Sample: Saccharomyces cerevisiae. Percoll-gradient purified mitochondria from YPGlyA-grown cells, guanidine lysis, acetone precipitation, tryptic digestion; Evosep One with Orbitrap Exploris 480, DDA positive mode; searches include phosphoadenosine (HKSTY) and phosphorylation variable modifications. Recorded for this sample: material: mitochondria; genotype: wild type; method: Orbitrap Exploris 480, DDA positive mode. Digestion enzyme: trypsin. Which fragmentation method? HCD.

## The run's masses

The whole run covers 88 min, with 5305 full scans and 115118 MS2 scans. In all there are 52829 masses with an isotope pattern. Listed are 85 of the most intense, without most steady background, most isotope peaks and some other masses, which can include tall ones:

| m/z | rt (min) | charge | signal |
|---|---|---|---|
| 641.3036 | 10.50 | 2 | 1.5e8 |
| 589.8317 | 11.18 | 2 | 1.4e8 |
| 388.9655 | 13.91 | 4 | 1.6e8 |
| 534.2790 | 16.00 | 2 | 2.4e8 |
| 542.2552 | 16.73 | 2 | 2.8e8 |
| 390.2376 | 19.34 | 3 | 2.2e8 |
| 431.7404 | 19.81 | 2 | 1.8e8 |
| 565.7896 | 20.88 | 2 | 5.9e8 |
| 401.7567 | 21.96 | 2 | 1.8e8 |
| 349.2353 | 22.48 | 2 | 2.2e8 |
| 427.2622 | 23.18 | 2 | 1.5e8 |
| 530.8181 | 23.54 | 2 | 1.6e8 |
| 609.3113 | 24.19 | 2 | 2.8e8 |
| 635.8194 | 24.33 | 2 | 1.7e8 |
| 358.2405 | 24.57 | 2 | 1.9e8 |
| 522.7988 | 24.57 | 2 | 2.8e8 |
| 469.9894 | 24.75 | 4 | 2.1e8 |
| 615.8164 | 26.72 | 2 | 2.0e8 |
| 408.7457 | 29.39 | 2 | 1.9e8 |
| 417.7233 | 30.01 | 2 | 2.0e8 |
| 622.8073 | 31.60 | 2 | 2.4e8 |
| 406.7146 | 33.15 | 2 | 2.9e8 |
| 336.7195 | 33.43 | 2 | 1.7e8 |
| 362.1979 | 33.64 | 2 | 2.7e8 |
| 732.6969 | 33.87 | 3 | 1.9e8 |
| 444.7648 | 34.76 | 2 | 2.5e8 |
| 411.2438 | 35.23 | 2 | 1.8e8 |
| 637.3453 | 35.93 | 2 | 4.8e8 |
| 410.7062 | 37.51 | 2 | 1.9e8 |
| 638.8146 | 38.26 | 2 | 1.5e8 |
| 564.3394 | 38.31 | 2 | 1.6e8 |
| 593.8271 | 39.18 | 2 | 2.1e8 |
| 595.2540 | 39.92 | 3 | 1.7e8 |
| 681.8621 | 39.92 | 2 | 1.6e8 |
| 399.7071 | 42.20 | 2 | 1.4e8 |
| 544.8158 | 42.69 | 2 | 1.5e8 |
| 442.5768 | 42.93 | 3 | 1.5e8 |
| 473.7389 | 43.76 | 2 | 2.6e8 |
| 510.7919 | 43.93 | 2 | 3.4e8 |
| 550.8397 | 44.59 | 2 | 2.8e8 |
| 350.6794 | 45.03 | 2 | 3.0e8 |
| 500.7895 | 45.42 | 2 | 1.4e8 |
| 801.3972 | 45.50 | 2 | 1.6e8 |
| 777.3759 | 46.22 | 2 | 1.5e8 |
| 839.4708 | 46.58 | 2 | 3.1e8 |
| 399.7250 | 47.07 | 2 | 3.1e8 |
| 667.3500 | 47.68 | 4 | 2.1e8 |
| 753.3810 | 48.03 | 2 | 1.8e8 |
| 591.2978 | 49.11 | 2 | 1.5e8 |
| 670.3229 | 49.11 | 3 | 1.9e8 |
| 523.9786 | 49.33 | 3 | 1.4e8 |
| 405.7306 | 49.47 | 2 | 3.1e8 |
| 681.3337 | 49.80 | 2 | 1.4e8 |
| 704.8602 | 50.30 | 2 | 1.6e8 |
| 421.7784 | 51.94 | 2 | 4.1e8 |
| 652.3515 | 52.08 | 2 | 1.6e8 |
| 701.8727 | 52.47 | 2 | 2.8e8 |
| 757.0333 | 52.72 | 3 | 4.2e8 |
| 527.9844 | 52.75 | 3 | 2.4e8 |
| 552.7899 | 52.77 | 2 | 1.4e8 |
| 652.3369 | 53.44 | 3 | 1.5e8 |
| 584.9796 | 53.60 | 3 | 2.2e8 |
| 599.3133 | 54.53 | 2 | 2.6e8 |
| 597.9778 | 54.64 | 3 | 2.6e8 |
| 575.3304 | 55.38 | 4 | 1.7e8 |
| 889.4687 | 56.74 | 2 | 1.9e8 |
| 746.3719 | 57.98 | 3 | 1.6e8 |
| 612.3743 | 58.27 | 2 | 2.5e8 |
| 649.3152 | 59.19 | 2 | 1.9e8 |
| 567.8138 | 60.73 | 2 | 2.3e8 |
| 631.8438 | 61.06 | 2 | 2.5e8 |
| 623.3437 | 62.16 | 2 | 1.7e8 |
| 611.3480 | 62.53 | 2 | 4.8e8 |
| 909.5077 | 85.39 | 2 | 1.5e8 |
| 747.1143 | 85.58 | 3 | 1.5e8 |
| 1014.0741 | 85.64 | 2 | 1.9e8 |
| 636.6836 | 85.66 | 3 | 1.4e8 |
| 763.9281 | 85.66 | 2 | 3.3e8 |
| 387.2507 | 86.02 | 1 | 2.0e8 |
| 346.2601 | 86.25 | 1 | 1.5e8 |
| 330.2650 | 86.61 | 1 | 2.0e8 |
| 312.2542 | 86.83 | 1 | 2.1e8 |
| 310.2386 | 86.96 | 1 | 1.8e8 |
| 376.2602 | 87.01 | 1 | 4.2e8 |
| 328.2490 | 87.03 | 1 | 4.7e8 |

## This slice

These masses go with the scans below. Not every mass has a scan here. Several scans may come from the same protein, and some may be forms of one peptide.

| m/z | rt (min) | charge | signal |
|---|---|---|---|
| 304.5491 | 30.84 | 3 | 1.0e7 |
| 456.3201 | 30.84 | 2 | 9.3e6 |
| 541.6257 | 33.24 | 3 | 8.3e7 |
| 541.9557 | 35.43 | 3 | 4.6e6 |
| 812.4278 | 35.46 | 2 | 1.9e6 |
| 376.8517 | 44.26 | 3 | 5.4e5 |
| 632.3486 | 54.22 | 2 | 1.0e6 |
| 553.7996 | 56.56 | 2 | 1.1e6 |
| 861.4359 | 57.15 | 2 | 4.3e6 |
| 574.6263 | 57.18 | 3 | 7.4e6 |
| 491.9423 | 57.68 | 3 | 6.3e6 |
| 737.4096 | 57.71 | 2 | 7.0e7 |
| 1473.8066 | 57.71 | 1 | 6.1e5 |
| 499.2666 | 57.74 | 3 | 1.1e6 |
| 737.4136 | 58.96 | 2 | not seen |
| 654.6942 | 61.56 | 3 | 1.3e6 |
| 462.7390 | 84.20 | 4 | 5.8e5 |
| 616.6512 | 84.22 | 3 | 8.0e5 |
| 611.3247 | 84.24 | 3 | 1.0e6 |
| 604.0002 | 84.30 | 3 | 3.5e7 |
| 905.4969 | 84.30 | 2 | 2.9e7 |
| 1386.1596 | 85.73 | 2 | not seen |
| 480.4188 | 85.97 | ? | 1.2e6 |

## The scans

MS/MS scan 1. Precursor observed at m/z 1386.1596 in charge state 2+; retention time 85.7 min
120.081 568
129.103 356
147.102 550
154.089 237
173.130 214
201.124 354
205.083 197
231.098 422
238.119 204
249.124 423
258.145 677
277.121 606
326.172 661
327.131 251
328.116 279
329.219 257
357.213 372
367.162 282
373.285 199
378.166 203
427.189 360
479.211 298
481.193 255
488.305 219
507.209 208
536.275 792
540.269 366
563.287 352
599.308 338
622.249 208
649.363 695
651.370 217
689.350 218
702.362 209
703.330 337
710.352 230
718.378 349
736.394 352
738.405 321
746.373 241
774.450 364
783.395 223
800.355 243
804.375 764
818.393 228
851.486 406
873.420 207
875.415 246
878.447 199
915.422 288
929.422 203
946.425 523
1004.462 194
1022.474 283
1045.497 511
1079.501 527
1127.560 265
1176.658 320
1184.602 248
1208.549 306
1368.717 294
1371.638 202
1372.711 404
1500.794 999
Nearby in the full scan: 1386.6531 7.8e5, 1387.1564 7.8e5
Best candidate: TVGVPNDVLYNEVYEGPTLTEFEDA (highly likely)
Source protein: L-lactate dehydrogenase (cytochrome) (CYB2, P00175)
Assigned peaks: 120.081 is Imm-F, 173.130 is a2, 201.124 is b2, 205.083 is y2, 258.145 is b3, 329.219 is a4, 357.213 is b4, 481.193 is y4, 1004.462 is y9-H2O, 1022.474 is y9, 1079.501 is y10, 1208.549 is y11

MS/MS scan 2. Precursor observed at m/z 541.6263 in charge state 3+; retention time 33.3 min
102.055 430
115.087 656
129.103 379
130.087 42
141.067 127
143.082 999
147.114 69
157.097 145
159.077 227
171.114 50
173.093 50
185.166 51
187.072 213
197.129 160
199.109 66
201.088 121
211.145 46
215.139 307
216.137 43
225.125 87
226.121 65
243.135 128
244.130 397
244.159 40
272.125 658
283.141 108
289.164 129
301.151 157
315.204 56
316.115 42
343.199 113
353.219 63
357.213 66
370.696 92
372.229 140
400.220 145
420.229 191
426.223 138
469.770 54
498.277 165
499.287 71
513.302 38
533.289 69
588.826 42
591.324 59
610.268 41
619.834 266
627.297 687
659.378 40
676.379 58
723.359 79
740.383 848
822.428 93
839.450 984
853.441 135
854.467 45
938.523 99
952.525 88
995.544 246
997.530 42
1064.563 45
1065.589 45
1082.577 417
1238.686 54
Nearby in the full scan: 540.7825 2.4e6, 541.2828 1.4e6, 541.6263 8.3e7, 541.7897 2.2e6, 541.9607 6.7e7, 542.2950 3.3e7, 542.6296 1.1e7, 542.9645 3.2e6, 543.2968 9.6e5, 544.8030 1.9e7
Best candidate: AAEIGVSGVVLSNHGGR (almost certain)
Source protein: L-lactate dehydrogenase (cytochrome) (CYB2, P00175)
Assigned peaks: 102.055 is Imm-E, 115.087 is a2, 129.103 is GV-CO internal, 143.082 is b2, 157.097 is GV internal, 171.114 is IG internal, 173.093 is AE-CO internal, 201.088 is AE internal, 215.139 is EI-CO internal, 225.125 is EI-H2O internal, 243.135 is EI internal, 244.130 is a3, 272.125 is b3, 289.164 is y3, 301.151 is GVSG internal, 343.199 is VSGV internal, 357.213 is IGVS internal, 370.696 is y7++, 420.229 is y8++, 426.223 is y4, 469.770 is y9++, 498.277 is y10++, 591.324 is y12++, 610.268 is y6-NH3, 619.834 is y13++, 627.297 is y6, 676.379 is y14++, 723.359 is y7-NH3, 740.383 is y7, 822.428 is y8-NH3, 839.450 is y8, 938.523 is y9, 995.544 is y10, 1064.563 is y11-H2O, 1065.589 is b12-H2O, 1082.577 is y11

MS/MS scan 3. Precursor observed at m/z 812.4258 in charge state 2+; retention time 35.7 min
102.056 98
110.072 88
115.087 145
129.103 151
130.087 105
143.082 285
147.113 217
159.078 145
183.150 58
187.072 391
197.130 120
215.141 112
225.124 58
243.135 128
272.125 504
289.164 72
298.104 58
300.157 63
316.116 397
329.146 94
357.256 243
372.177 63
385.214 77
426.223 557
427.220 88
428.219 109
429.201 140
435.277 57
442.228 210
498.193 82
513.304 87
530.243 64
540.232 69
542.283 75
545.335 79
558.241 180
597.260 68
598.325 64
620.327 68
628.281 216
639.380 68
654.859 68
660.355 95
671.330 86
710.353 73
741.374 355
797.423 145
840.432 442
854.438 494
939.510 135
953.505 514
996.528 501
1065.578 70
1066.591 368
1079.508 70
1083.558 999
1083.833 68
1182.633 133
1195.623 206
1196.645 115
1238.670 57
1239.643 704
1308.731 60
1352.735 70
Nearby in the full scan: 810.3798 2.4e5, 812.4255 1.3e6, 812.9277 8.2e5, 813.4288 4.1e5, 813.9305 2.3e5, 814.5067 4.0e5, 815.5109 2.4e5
Against scan 2, the neutral mass is about 0.98 Da heavier. Shared peaks include that scan's b2, b3, y3 and y4. Moved by the same mass: that scan's y6 to 628.281, y7 to 741.374, y8 to 840.432, y9 to 939.510, y10 to 996.528.
Best candidate: AAEIGVSGVVLSN[Deamidated]HGGR (highly likely)
Source protein: L-lactate dehydrogenase (cytochrome) (CYB2, P00175)
Assigned peaks: 102.056 is Imm-E, 110.072 is Imm-H, 115.087 is a2, 143.082 is b2, 215.141 is EI-CO internal, 225.124 is EI-H2O internal, 243.135 is EI internal, 272.125 is b3, 289.164 is y3, 300.157 is EIG internal, 385.214 is b4, 426.223 is y4, 442.228 is b5, 542.283 is y11++, 620.327 is y13++, 628.281 is y6, 741.374 is y7, 840.432 is y8, 939.510 is y9, 996.528 is y10, 1083.558 is y11, 1182.633 is y12, 1239.643 is y13, 1352.735 is y14

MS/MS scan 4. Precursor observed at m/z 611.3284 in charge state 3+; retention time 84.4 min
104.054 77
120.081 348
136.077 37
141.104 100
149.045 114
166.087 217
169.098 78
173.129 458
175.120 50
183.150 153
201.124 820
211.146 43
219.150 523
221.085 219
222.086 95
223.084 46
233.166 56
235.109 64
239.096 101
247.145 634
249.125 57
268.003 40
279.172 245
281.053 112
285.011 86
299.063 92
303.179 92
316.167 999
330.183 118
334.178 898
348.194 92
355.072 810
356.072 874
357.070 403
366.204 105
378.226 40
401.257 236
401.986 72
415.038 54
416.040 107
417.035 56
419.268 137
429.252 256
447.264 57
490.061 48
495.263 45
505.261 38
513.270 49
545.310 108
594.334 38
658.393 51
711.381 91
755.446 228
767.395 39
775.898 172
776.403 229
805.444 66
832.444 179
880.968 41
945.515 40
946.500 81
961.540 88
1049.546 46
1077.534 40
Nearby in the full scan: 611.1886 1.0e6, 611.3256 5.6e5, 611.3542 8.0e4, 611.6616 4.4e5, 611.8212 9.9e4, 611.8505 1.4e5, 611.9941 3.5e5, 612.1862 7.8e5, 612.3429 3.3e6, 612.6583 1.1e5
Best candidate: APIEVLAETMPILEQR, carrying a sodium ion in place of a proton (+21.982 Da) at an undetermined site (about even)
Source protein: L-lactate dehydrogenase (cytochrome) (CYB2, P00175), if the peptide is right
Assigned peaks: 104.054 is Imm-M, 141.104 is a2, 169.098 is b2, 175.120 is y1, 303.179 is y2, 378.226 is y6++, 545.310 is y4, 658.393 is y5, 711.381 is y12++, 755.446 is y6, 767.395 is y13-NH3++, 775.898 is y13++, 776.403 is y13++ 13C, 832.444 is y14++, 880.968 is y15++, 946.500 is b9, 1077.534 is b10

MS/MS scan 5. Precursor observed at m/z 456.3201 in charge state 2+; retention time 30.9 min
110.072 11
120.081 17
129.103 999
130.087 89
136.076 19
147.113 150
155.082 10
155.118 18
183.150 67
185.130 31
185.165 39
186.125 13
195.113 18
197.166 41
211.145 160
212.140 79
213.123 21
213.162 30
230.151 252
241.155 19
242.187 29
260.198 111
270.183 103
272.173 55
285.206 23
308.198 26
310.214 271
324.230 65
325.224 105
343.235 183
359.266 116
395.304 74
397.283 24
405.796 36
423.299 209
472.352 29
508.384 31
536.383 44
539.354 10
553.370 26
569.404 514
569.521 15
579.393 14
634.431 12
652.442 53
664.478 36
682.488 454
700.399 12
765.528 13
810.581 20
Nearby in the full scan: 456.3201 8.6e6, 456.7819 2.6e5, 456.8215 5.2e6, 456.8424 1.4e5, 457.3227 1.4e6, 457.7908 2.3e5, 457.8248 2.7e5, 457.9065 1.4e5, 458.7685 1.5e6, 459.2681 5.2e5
Best candidate: TKLPIVIK (almost certain)
Source protein: L-lactate dehydrogenase (cytochrome) (CYB2, P00175)
Assigned peaks: 129.103 is y1-H2O, 130.087 is y1-NH3, 147.113 is y1, 183.150 is LP-CO internal, 185.165 is IV-CO internal, 211.145 is LP internal, 212.140 is b2-H2O, 213.123 is b2-NH3, 213.162 is IV internal, 230.151 is b2, 242.187 is y2-H2O, 260.198 is y2, 285.206 is y5++, 310.214 is PIV internal, 324.230 is LPI internal, 325.224 is b3-H2O, 343.235 is b3, 359.266 is y3, 397.283 is y7-NH3++, 405.796 is y7++, 423.299 is LPIV internal, 472.352 is y4, 553.370 is b5, 569.404 is y5, 634.431 is b6-H2O, 652.442 is b6, 682.488 is y6, 765.528 is b7, 810.581 is y7

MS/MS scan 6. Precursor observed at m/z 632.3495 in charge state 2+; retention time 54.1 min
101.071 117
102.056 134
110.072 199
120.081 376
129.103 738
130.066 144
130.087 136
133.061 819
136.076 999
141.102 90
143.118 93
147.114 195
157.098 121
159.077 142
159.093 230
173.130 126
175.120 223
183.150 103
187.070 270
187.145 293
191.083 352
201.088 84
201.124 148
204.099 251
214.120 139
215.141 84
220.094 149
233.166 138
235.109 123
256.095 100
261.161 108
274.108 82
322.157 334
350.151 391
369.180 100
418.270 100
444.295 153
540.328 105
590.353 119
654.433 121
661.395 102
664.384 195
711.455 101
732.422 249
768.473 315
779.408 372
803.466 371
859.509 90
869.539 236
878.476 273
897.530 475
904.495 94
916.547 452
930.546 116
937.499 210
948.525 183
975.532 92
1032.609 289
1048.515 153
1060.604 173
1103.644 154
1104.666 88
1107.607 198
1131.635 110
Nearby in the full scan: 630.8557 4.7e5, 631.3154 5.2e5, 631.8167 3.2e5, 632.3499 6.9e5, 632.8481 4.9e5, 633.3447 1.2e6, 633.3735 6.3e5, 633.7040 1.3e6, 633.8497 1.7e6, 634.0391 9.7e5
Best candidate: GVGLGRPFLYAN (almost certain)
Source protein: L-lactate dehydrogenase (cytochrome) (CYB2, P00175)
Assigned peaks: 120.081 is Imm-F, 129.103 is a2, 133.061 is y1, 136.076 is Imm-Y, 157.098 is b2, 187.070 is y2-NH3, 204.099 is y2, 214.120 is b3, 540.328 is b6, 869.539 is a9, 897.530 is b9, 937.499 is y8, 1032.609 is a10, 1060.604 is b10, 1103.644 is a11, 1107.607 is y10, 1131.635 is b11

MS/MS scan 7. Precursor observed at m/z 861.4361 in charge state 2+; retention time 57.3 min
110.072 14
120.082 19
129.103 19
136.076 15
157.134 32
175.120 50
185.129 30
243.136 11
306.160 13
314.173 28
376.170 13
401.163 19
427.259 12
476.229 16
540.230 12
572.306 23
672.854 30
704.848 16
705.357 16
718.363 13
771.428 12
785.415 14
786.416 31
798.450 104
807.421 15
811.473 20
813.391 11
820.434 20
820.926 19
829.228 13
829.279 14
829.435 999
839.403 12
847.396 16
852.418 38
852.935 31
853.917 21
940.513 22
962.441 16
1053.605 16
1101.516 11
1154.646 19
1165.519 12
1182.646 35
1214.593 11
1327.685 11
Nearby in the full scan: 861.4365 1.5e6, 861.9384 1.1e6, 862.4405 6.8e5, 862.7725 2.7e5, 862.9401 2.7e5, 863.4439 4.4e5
Best candidate: AIEILRDEIEM[Oxidation]SMR (highly likely); or AIEILRDEIEMSM[Oxidation]R (less likely)
Source protein: L-lactate dehydrogenase (cytochrome) (CYB2, P00175)
Assigned peaks, taking the likeliest candidate: 157.134 is a2, 175.120 is y1, 185.129 is b2, 306.160 is y2, 314.173 is b3, 376.170 is y3-NH3, 427.259 is b4, 476.229 is y4-CH4SO, 540.230 is y4, 672.854 is y11-CH4SO++, 704.848 is y11++, 718.363 is y6-CH4SO, 811.473 is b7, 829.435 is precursor-CH4SO++, 852.418 is precursor-H2O++, 852.935 is precursor-NH3++, 940.513 is b8, 1053.605 is b9, 1154.646 is a10, 1165.519 is y9-NH3, 1182.646 is b10

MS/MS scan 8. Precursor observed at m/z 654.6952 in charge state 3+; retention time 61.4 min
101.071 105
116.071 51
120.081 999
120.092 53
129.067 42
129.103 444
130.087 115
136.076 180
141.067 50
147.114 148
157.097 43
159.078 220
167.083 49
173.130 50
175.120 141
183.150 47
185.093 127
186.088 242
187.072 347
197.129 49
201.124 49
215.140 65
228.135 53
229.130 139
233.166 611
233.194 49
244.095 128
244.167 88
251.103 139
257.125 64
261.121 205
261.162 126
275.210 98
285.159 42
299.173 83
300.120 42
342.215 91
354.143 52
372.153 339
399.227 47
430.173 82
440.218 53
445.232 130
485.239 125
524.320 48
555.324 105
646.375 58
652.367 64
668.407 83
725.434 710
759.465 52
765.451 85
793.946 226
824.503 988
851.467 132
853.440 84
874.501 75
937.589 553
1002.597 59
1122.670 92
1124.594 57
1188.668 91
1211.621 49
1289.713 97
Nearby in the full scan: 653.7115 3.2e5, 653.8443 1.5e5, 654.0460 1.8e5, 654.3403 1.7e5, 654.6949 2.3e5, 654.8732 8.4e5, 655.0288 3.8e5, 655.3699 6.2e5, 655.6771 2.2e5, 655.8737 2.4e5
Best candidate: FIDPSLTWKDIEELKK (almost certain)
Source protein: L-lactate dehydrogenase (cytochrome) (CYB2, P00175)
Assigned peaks: 120.081 is Imm-F, 129.103 is y1-H2O, 130.087 is y1-NH3, 147.114 is y1, 233.166 is a2, 261.162 is b2, 275.210 is y2, 300.120 is DPS internal, 399.227 is PSLT internal, 646.375 is y5, 759.465 is y6, 793.946 is y13++, 851.467 is y14++, 874.501 is y7, 1002.597 is y8, 1188.668 is y9, 1289.713 is y10

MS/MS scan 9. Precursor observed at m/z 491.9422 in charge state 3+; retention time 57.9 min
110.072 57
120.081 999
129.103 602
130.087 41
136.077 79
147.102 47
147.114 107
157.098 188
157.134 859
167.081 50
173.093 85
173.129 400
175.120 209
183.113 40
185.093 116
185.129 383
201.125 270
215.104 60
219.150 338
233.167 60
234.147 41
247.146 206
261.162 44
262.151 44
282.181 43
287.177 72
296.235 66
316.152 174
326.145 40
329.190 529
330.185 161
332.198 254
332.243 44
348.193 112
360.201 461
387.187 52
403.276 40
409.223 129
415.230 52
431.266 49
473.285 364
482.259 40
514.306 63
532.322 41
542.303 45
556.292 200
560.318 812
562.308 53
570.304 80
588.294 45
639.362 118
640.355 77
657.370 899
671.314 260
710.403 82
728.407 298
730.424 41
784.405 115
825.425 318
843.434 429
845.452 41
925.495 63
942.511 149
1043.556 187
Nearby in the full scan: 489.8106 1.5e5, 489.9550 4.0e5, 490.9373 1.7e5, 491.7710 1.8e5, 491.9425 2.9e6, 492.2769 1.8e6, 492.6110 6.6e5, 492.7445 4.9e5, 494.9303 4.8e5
Best candidate: ALFVTVDAPSLGQR (almost certain)
Source protein: L-lactate dehydrogenase (cytochrome) (CYB2, P00175)
Assigned peaks: 120.081 is Imm-F, 157.098 is PS-CO internal, 157.134 is a2, 167.081 is PS-H2O internal, 173.129 is VT-CO internal, 175.120 is y1, 183.113 is VT-H2O internal, 185.093 is PS internal, 185.129 is b2, 201.125 is VT internal, 215.104 is VD internal, 219.150 is FV-CO internal, 233.167 is LF-CO internal, 247.146 is FV internal, 261.162 is LF internal, 316.152 is TVD internal, 329.190 is y6++, 330.185 is FVT-H2O internal, 332.198 is b3, 348.193 is FVT internal, 360.201 is y3, 387.187 is TVDA internal, 431.266 is b4, 473.285 is y4, 514.306 is b5-H2O, 532.322 is b5, 542.303 is y5-H2O, 560.318 is y5, 639.362 is y6-H2O, 657.370 is y6, 710.403 is y7-H2O, 728.407 is y7, 825.425 is y8-H2O, 843.434 is y8, 942.511 is y9, 1043.556 is y10

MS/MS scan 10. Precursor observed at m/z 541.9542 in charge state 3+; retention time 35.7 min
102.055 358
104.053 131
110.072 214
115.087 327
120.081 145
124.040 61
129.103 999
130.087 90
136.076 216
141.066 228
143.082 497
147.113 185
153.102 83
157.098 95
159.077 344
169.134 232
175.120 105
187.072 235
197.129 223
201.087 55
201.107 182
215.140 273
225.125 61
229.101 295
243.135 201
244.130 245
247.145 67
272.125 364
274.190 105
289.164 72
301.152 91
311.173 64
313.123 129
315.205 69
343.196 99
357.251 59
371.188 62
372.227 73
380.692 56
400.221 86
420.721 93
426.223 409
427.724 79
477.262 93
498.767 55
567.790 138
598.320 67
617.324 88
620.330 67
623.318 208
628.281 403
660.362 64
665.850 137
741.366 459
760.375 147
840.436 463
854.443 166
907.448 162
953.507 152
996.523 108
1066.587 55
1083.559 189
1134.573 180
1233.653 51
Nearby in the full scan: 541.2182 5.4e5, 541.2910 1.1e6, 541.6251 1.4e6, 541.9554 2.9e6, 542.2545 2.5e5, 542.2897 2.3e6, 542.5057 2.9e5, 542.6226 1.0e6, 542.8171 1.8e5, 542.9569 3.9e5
Same neutral mass as scan 3, at another charge and at about the same time. Shared peaks include that scan's y3, y4, y6, y7, y8, y10, y11 and y13++.
Best candidate: AAEIGVSGVVLSN[Deamidated]HGGR (highly likely)
Source protein: L-lactate dehydrogenase (cytochrome) (CYB2, P00175)
Assigned peaks: 102.055 is Imm-E, 110.072 is Imm-H, 115.087 is a2, 143.082 is b2, 175.120 is y1, 244.130 is a3, 272.125 is b3, 289.164 is y3, 301.152 is GVSG internal, 343.196 is VSGV internal, 371.188 is y7++, 420.721 is y8++, 426.223 is y4, 498.767 is y10++, 620.330 is y13++, 628.281 is y6, 741.366 is y7, 840.436 is y8, 996.523 is y10, 1083.559 is y11

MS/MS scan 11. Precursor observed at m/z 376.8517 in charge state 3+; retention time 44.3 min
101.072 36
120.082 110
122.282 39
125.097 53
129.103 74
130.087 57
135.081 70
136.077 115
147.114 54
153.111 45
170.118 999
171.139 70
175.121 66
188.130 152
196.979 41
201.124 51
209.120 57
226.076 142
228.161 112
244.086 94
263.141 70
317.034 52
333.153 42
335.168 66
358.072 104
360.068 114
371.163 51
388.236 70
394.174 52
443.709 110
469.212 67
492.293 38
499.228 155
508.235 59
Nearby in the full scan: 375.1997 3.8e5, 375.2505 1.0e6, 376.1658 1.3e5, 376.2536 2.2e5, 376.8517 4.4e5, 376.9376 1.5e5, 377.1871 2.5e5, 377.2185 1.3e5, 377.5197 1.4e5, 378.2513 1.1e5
Best candidate: LEVFVDGGVR + a calcium ion in place of two protons (+37.947 Da) (site open) (highly likely)
Source protein: L-lactate dehydrogenase (cytochrome) (CYB2, P00175)
Assigned peaks: 120.082 is Imm-F, 175.121 is y1, 388.236 is y4, 394.174 is y7++, 443.709 is y8++, 499.228 is y9-H2O++, 508.235 is y9++

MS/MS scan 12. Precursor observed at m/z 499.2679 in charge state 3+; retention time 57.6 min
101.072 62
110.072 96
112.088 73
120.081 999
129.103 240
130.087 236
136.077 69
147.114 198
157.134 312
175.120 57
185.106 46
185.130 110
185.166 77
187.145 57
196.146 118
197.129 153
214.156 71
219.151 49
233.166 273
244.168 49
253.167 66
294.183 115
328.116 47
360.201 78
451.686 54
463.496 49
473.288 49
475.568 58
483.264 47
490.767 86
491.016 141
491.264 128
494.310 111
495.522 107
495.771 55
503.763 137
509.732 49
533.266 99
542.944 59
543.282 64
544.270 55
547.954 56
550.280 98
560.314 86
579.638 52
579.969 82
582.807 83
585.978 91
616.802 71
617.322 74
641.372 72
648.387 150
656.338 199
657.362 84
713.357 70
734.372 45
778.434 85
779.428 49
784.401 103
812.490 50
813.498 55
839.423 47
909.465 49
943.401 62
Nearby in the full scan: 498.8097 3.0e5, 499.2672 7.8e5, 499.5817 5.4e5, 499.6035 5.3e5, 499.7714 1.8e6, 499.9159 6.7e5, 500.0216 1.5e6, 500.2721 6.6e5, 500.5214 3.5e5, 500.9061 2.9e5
Against scan 9, this peptide measures about 21.98 Da heavier. Shared peaks include scan 9's b2, y1, y3, y4, y5 and y6.
Best candidate: ALFVTVDAPSLGQR and a sodium ion in place of a proton (+21.982 Da), position not fixed by the fragments (highly likely)
Source protein: L-lactate dehydrogenase (cytochrome) (CYB2, P00175)
Assigned peaks: 101.072 is Imm-Q, 112.088 is Imm-R-NH3, 120.081 is Imm-F, 157.134 is a2, 175.120 is y1, 185.130 is b2, 360.201 is y3, 473.288 is y4, 533.266 is y10++, 543.282 is y5-NH3, 560.314 is y5, 582.807 is y11++, 656.338 is y12++, 657.362 is y6, 839.423 is b8

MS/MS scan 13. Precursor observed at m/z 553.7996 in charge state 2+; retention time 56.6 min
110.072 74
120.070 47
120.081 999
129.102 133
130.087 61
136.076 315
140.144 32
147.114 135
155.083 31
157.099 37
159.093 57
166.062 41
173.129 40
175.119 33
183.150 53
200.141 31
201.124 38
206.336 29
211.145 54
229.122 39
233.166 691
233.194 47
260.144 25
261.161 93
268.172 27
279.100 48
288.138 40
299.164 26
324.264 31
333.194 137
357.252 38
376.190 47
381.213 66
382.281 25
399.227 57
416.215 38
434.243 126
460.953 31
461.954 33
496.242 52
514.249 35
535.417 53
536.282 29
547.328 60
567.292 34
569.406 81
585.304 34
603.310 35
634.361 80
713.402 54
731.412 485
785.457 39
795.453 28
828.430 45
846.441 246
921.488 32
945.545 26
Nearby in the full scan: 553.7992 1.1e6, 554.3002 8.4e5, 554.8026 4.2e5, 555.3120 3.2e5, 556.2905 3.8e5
Compared with scan 8, the neutral mass is about 855.48 Da lighter. Shared peaks include that scan's b2 and y1. Moved by the same mass: scan 8's y9 to 333.194 (y2 here), y10 to 434.243 (y3 here).
Best candidate: FIDPSLTWK (almost certain)
Source protein: L-lactate dehydrogenase (cytochrome) (CYB2, P00175)
Assigned peaks: 120.081 is Imm-F, 129.102 is y1-H2O, 130.087 is y1-NH3, 147.114 is y1, 159.093 is Imm-W, 173.129 is SL-CO internal, 201.124 is SL internal, 229.122 is ID internal, 233.166 is a2, 261.161 is b2, 288.138 is TW internal, 333.194 is y2, 376.190 is b3, 399.227 is PSLT internal, 434.243 is y3, 547.328 is y4, 585.304 is PSLTW internal, 634.361 is y5, 713.402 is y6-H2O, 731.412 is y6, 828.430 is y7-H2O, 846.441 is y7

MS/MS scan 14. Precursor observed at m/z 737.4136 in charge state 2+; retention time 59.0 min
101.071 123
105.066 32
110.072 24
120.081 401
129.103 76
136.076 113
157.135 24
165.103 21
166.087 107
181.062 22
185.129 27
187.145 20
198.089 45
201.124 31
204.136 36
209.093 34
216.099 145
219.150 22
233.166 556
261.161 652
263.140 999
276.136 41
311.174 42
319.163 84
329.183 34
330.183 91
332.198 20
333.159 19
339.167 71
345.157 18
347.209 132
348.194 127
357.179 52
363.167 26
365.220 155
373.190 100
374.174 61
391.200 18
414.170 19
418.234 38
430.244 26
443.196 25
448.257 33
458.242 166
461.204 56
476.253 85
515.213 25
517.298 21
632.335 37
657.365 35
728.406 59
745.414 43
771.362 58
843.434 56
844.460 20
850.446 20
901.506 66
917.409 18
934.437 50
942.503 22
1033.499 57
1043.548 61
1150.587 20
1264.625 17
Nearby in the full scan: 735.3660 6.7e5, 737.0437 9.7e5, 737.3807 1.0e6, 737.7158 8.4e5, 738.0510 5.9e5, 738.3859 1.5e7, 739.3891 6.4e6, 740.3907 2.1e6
The same neutral mass as scan 9, in a different charge state. Recurring here: that scan's b2, b3, y6, y7, y8, y9 and y10.
Best candidate: ALFVTVDAPSLGQR (highly likely)
Source protein: L-lactate dehydrogenase (cytochrome) (CYB2, P00175)
Assigned peaks: 101.071 is Imm-Q, 120.081 is Imm-F, 157.135 is a2, 185.129 is b2, 332.198 is b3, 657.365 is y6, 728.406 is y7, 843.434 is y8, 942.503 is y9, 1043.548 is y10

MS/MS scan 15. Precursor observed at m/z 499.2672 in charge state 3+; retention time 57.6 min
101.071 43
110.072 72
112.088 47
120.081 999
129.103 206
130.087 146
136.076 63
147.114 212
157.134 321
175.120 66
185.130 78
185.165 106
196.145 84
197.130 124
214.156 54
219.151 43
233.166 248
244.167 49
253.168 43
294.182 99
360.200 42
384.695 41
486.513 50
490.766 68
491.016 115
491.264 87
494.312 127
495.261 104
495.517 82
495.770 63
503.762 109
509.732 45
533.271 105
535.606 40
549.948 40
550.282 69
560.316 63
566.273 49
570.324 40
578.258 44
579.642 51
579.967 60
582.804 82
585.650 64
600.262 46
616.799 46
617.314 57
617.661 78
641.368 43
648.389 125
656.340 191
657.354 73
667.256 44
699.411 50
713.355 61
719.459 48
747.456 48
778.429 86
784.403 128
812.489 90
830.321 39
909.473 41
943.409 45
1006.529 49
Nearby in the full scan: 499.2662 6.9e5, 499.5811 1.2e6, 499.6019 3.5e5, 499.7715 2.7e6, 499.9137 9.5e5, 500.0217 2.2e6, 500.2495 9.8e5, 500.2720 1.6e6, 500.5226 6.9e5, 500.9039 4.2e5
Best candidate: ALFVTVDAPSLGQR and a sodium ion in place of a proton (+21.982 Da), position not fixed by the fragments (about even)
Source protein: L-lactate dehydrogenase (cytochrome) (CYB2, P00175), if the peptide is right
Assigned peaks: 101.071 is Imm-Q, 112.088 is Imm-R-NH3, 120.081 is Imm-F, 157.134 is a2, 175.120 is y1, 185.130 is b2, 360.200 is y3, 533.271 is y10++, 560.316 is y5, 582.804 is y11++, 656.340 is y12++

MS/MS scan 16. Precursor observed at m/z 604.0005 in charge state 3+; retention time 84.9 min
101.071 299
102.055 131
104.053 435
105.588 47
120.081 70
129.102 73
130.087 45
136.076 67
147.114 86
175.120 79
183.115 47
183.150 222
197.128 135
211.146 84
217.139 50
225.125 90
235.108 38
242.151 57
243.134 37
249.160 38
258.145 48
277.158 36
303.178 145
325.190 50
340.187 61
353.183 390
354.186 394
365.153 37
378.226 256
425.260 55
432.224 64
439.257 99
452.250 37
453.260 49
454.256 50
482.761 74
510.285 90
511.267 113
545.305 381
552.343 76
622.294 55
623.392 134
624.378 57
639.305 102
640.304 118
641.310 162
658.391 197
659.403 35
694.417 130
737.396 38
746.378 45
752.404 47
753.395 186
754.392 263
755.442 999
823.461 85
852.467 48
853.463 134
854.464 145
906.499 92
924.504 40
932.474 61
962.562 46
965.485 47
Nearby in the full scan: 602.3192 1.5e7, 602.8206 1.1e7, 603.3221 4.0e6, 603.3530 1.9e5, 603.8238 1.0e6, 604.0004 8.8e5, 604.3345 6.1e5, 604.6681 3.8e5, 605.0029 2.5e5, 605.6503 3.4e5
Best candidate: APIEVLAETMPILEQR (almost certain)
Source protein: L-lactate dehydrogenase (cytochrome) (CYB2, P00175)
Assigned peaks: 101.071 is Imm-Q, 102.055 is Imm-E, 104.053 is Imm-M, 175.120 is y1, 303.178 is y2, 340.187 is PIE internal, 378.226 is y6++, 432.224 is y3, 439.257 is PIEV internal, 545.305 is y4, 552.343 is PIEVL internal, 658.391 is y5, 694.417 is b7, 755.442 is y6, 823.461 is b8, 906.499 is b9-H2O, 924.504 is b9

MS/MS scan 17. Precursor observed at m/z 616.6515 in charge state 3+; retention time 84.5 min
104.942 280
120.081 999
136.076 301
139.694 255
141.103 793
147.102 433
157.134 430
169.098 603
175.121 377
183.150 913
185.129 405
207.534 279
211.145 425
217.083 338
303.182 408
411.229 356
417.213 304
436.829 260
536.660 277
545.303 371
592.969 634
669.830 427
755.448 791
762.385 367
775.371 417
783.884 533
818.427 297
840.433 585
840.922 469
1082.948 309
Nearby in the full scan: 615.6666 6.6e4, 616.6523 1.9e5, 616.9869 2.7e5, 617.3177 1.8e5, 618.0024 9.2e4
Against scan 16, this peptide measures about 37.95 Da heavier. Shared peaks include scan 16's y1, y2, y4 and y6.
Best candidate: APIEVLAETMPILEQR with a potassium ion in place of a proton (+37.956 Da) (unlocalised) (highly likely)
Source protein: L-lactate dehydrogenase (cytochrome) (CYB2, P00175)
Assigned peaks: 141.103 is a2, 157.134 is LA-CO internal, 169.098 is b2, 175.121 is y1, 183.150 is PI-CO internal, 185.129 is LA internal, 211.145 is PI internal, 303.182 is y2, 411.229 is b4, 545.303 is y4, 669.830 is y11++, 755.448 is y6, 775.371 is y13-NH3++, 783.884 is y13++, 840.433 is y14++

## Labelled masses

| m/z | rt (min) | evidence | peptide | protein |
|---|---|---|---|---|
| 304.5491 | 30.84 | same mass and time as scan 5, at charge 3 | TKLPIVIK | CYB2 |
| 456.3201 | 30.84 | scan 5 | TKLPIVIK | CYB2 |
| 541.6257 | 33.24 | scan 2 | AAEIGVSGVVLSNHGGR | CYB2 |
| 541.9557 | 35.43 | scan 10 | AAEIGVSGVVLSN[Deamidated]HGGR | CYB2 |
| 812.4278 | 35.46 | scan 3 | AAEIGVSGVVLSN[Deamidated]HGGR | CYB2 |
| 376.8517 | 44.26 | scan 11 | LEVFVDGGVR + a calcium ion in place of two protons (+37.947 Da) (site open) | CYB2 |
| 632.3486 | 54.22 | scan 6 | GVGLGRPFLYAN | CYB2 |
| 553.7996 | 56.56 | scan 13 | FIDPSLTWK | CYB2 |
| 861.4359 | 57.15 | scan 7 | AIEILRDEIEM[Oxidation]SMR (site uncertain) | CYB2 |
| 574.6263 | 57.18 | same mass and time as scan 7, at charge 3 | AIEILRDEIEM[Oxidation]SMR (site uncertain) | CYB2 |
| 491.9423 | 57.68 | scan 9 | ALFVTVDAPSLGQR | CYB2 |
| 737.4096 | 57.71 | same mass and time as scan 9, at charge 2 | ALFVTVDAPSLGQR | CYB2 |
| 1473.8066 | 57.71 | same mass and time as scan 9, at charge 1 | ALFVTVDAPSLGQR | CYB2 |
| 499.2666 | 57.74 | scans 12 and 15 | ALFVTVDAPSLGQR plus a sodium ion in place of a proton (+21.982 Da), site not determined | CYB2 |
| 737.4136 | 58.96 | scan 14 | ALFVTVDAPSLGQR | CYB2 |
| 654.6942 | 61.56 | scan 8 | FIDPSLTWKDIEELKK | CYB2 |
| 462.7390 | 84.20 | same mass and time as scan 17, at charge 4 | APIEVLAETMPILEQR with a potassium ion in place of a proton (+37.956 Da); the site is not settled | CYB2 |
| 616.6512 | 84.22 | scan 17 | APIEVLAETMPILEQR + a potassium ion in place of a proton (+37.956 Da) (site open) | CYB2 |
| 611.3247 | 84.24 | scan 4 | APIEVLAETMPILEQR with a sodium ion in place of a proton (+21.982 Da) (unlocalised) (only a guess) | CYB2, if the peptide is right |
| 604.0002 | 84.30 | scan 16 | APIEVLAETMPILEQR | CYB2 |
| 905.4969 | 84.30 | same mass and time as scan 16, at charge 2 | APIEVLAETMPILEQR | CYB2 |
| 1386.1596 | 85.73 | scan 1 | TVGVPNDVLYNEVYEGPTLTEFEDA | CYB2 |
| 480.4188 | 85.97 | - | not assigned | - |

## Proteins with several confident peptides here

- Scans 1, 2, 3, 5, 6, 7, 8, 9, 10, 11, 12, 13, 14, 16 and 17: 10 peptides of L-lactate dehydrogenase (cytochrome) (CYB2, P00175). These scans cover residues 356-369, 405-420, 422-429, 440-456, 463-478, 484-493, 508-519, 530-543 and 567-591 of its 591 residues. Scans 4 and 15 may belong here too.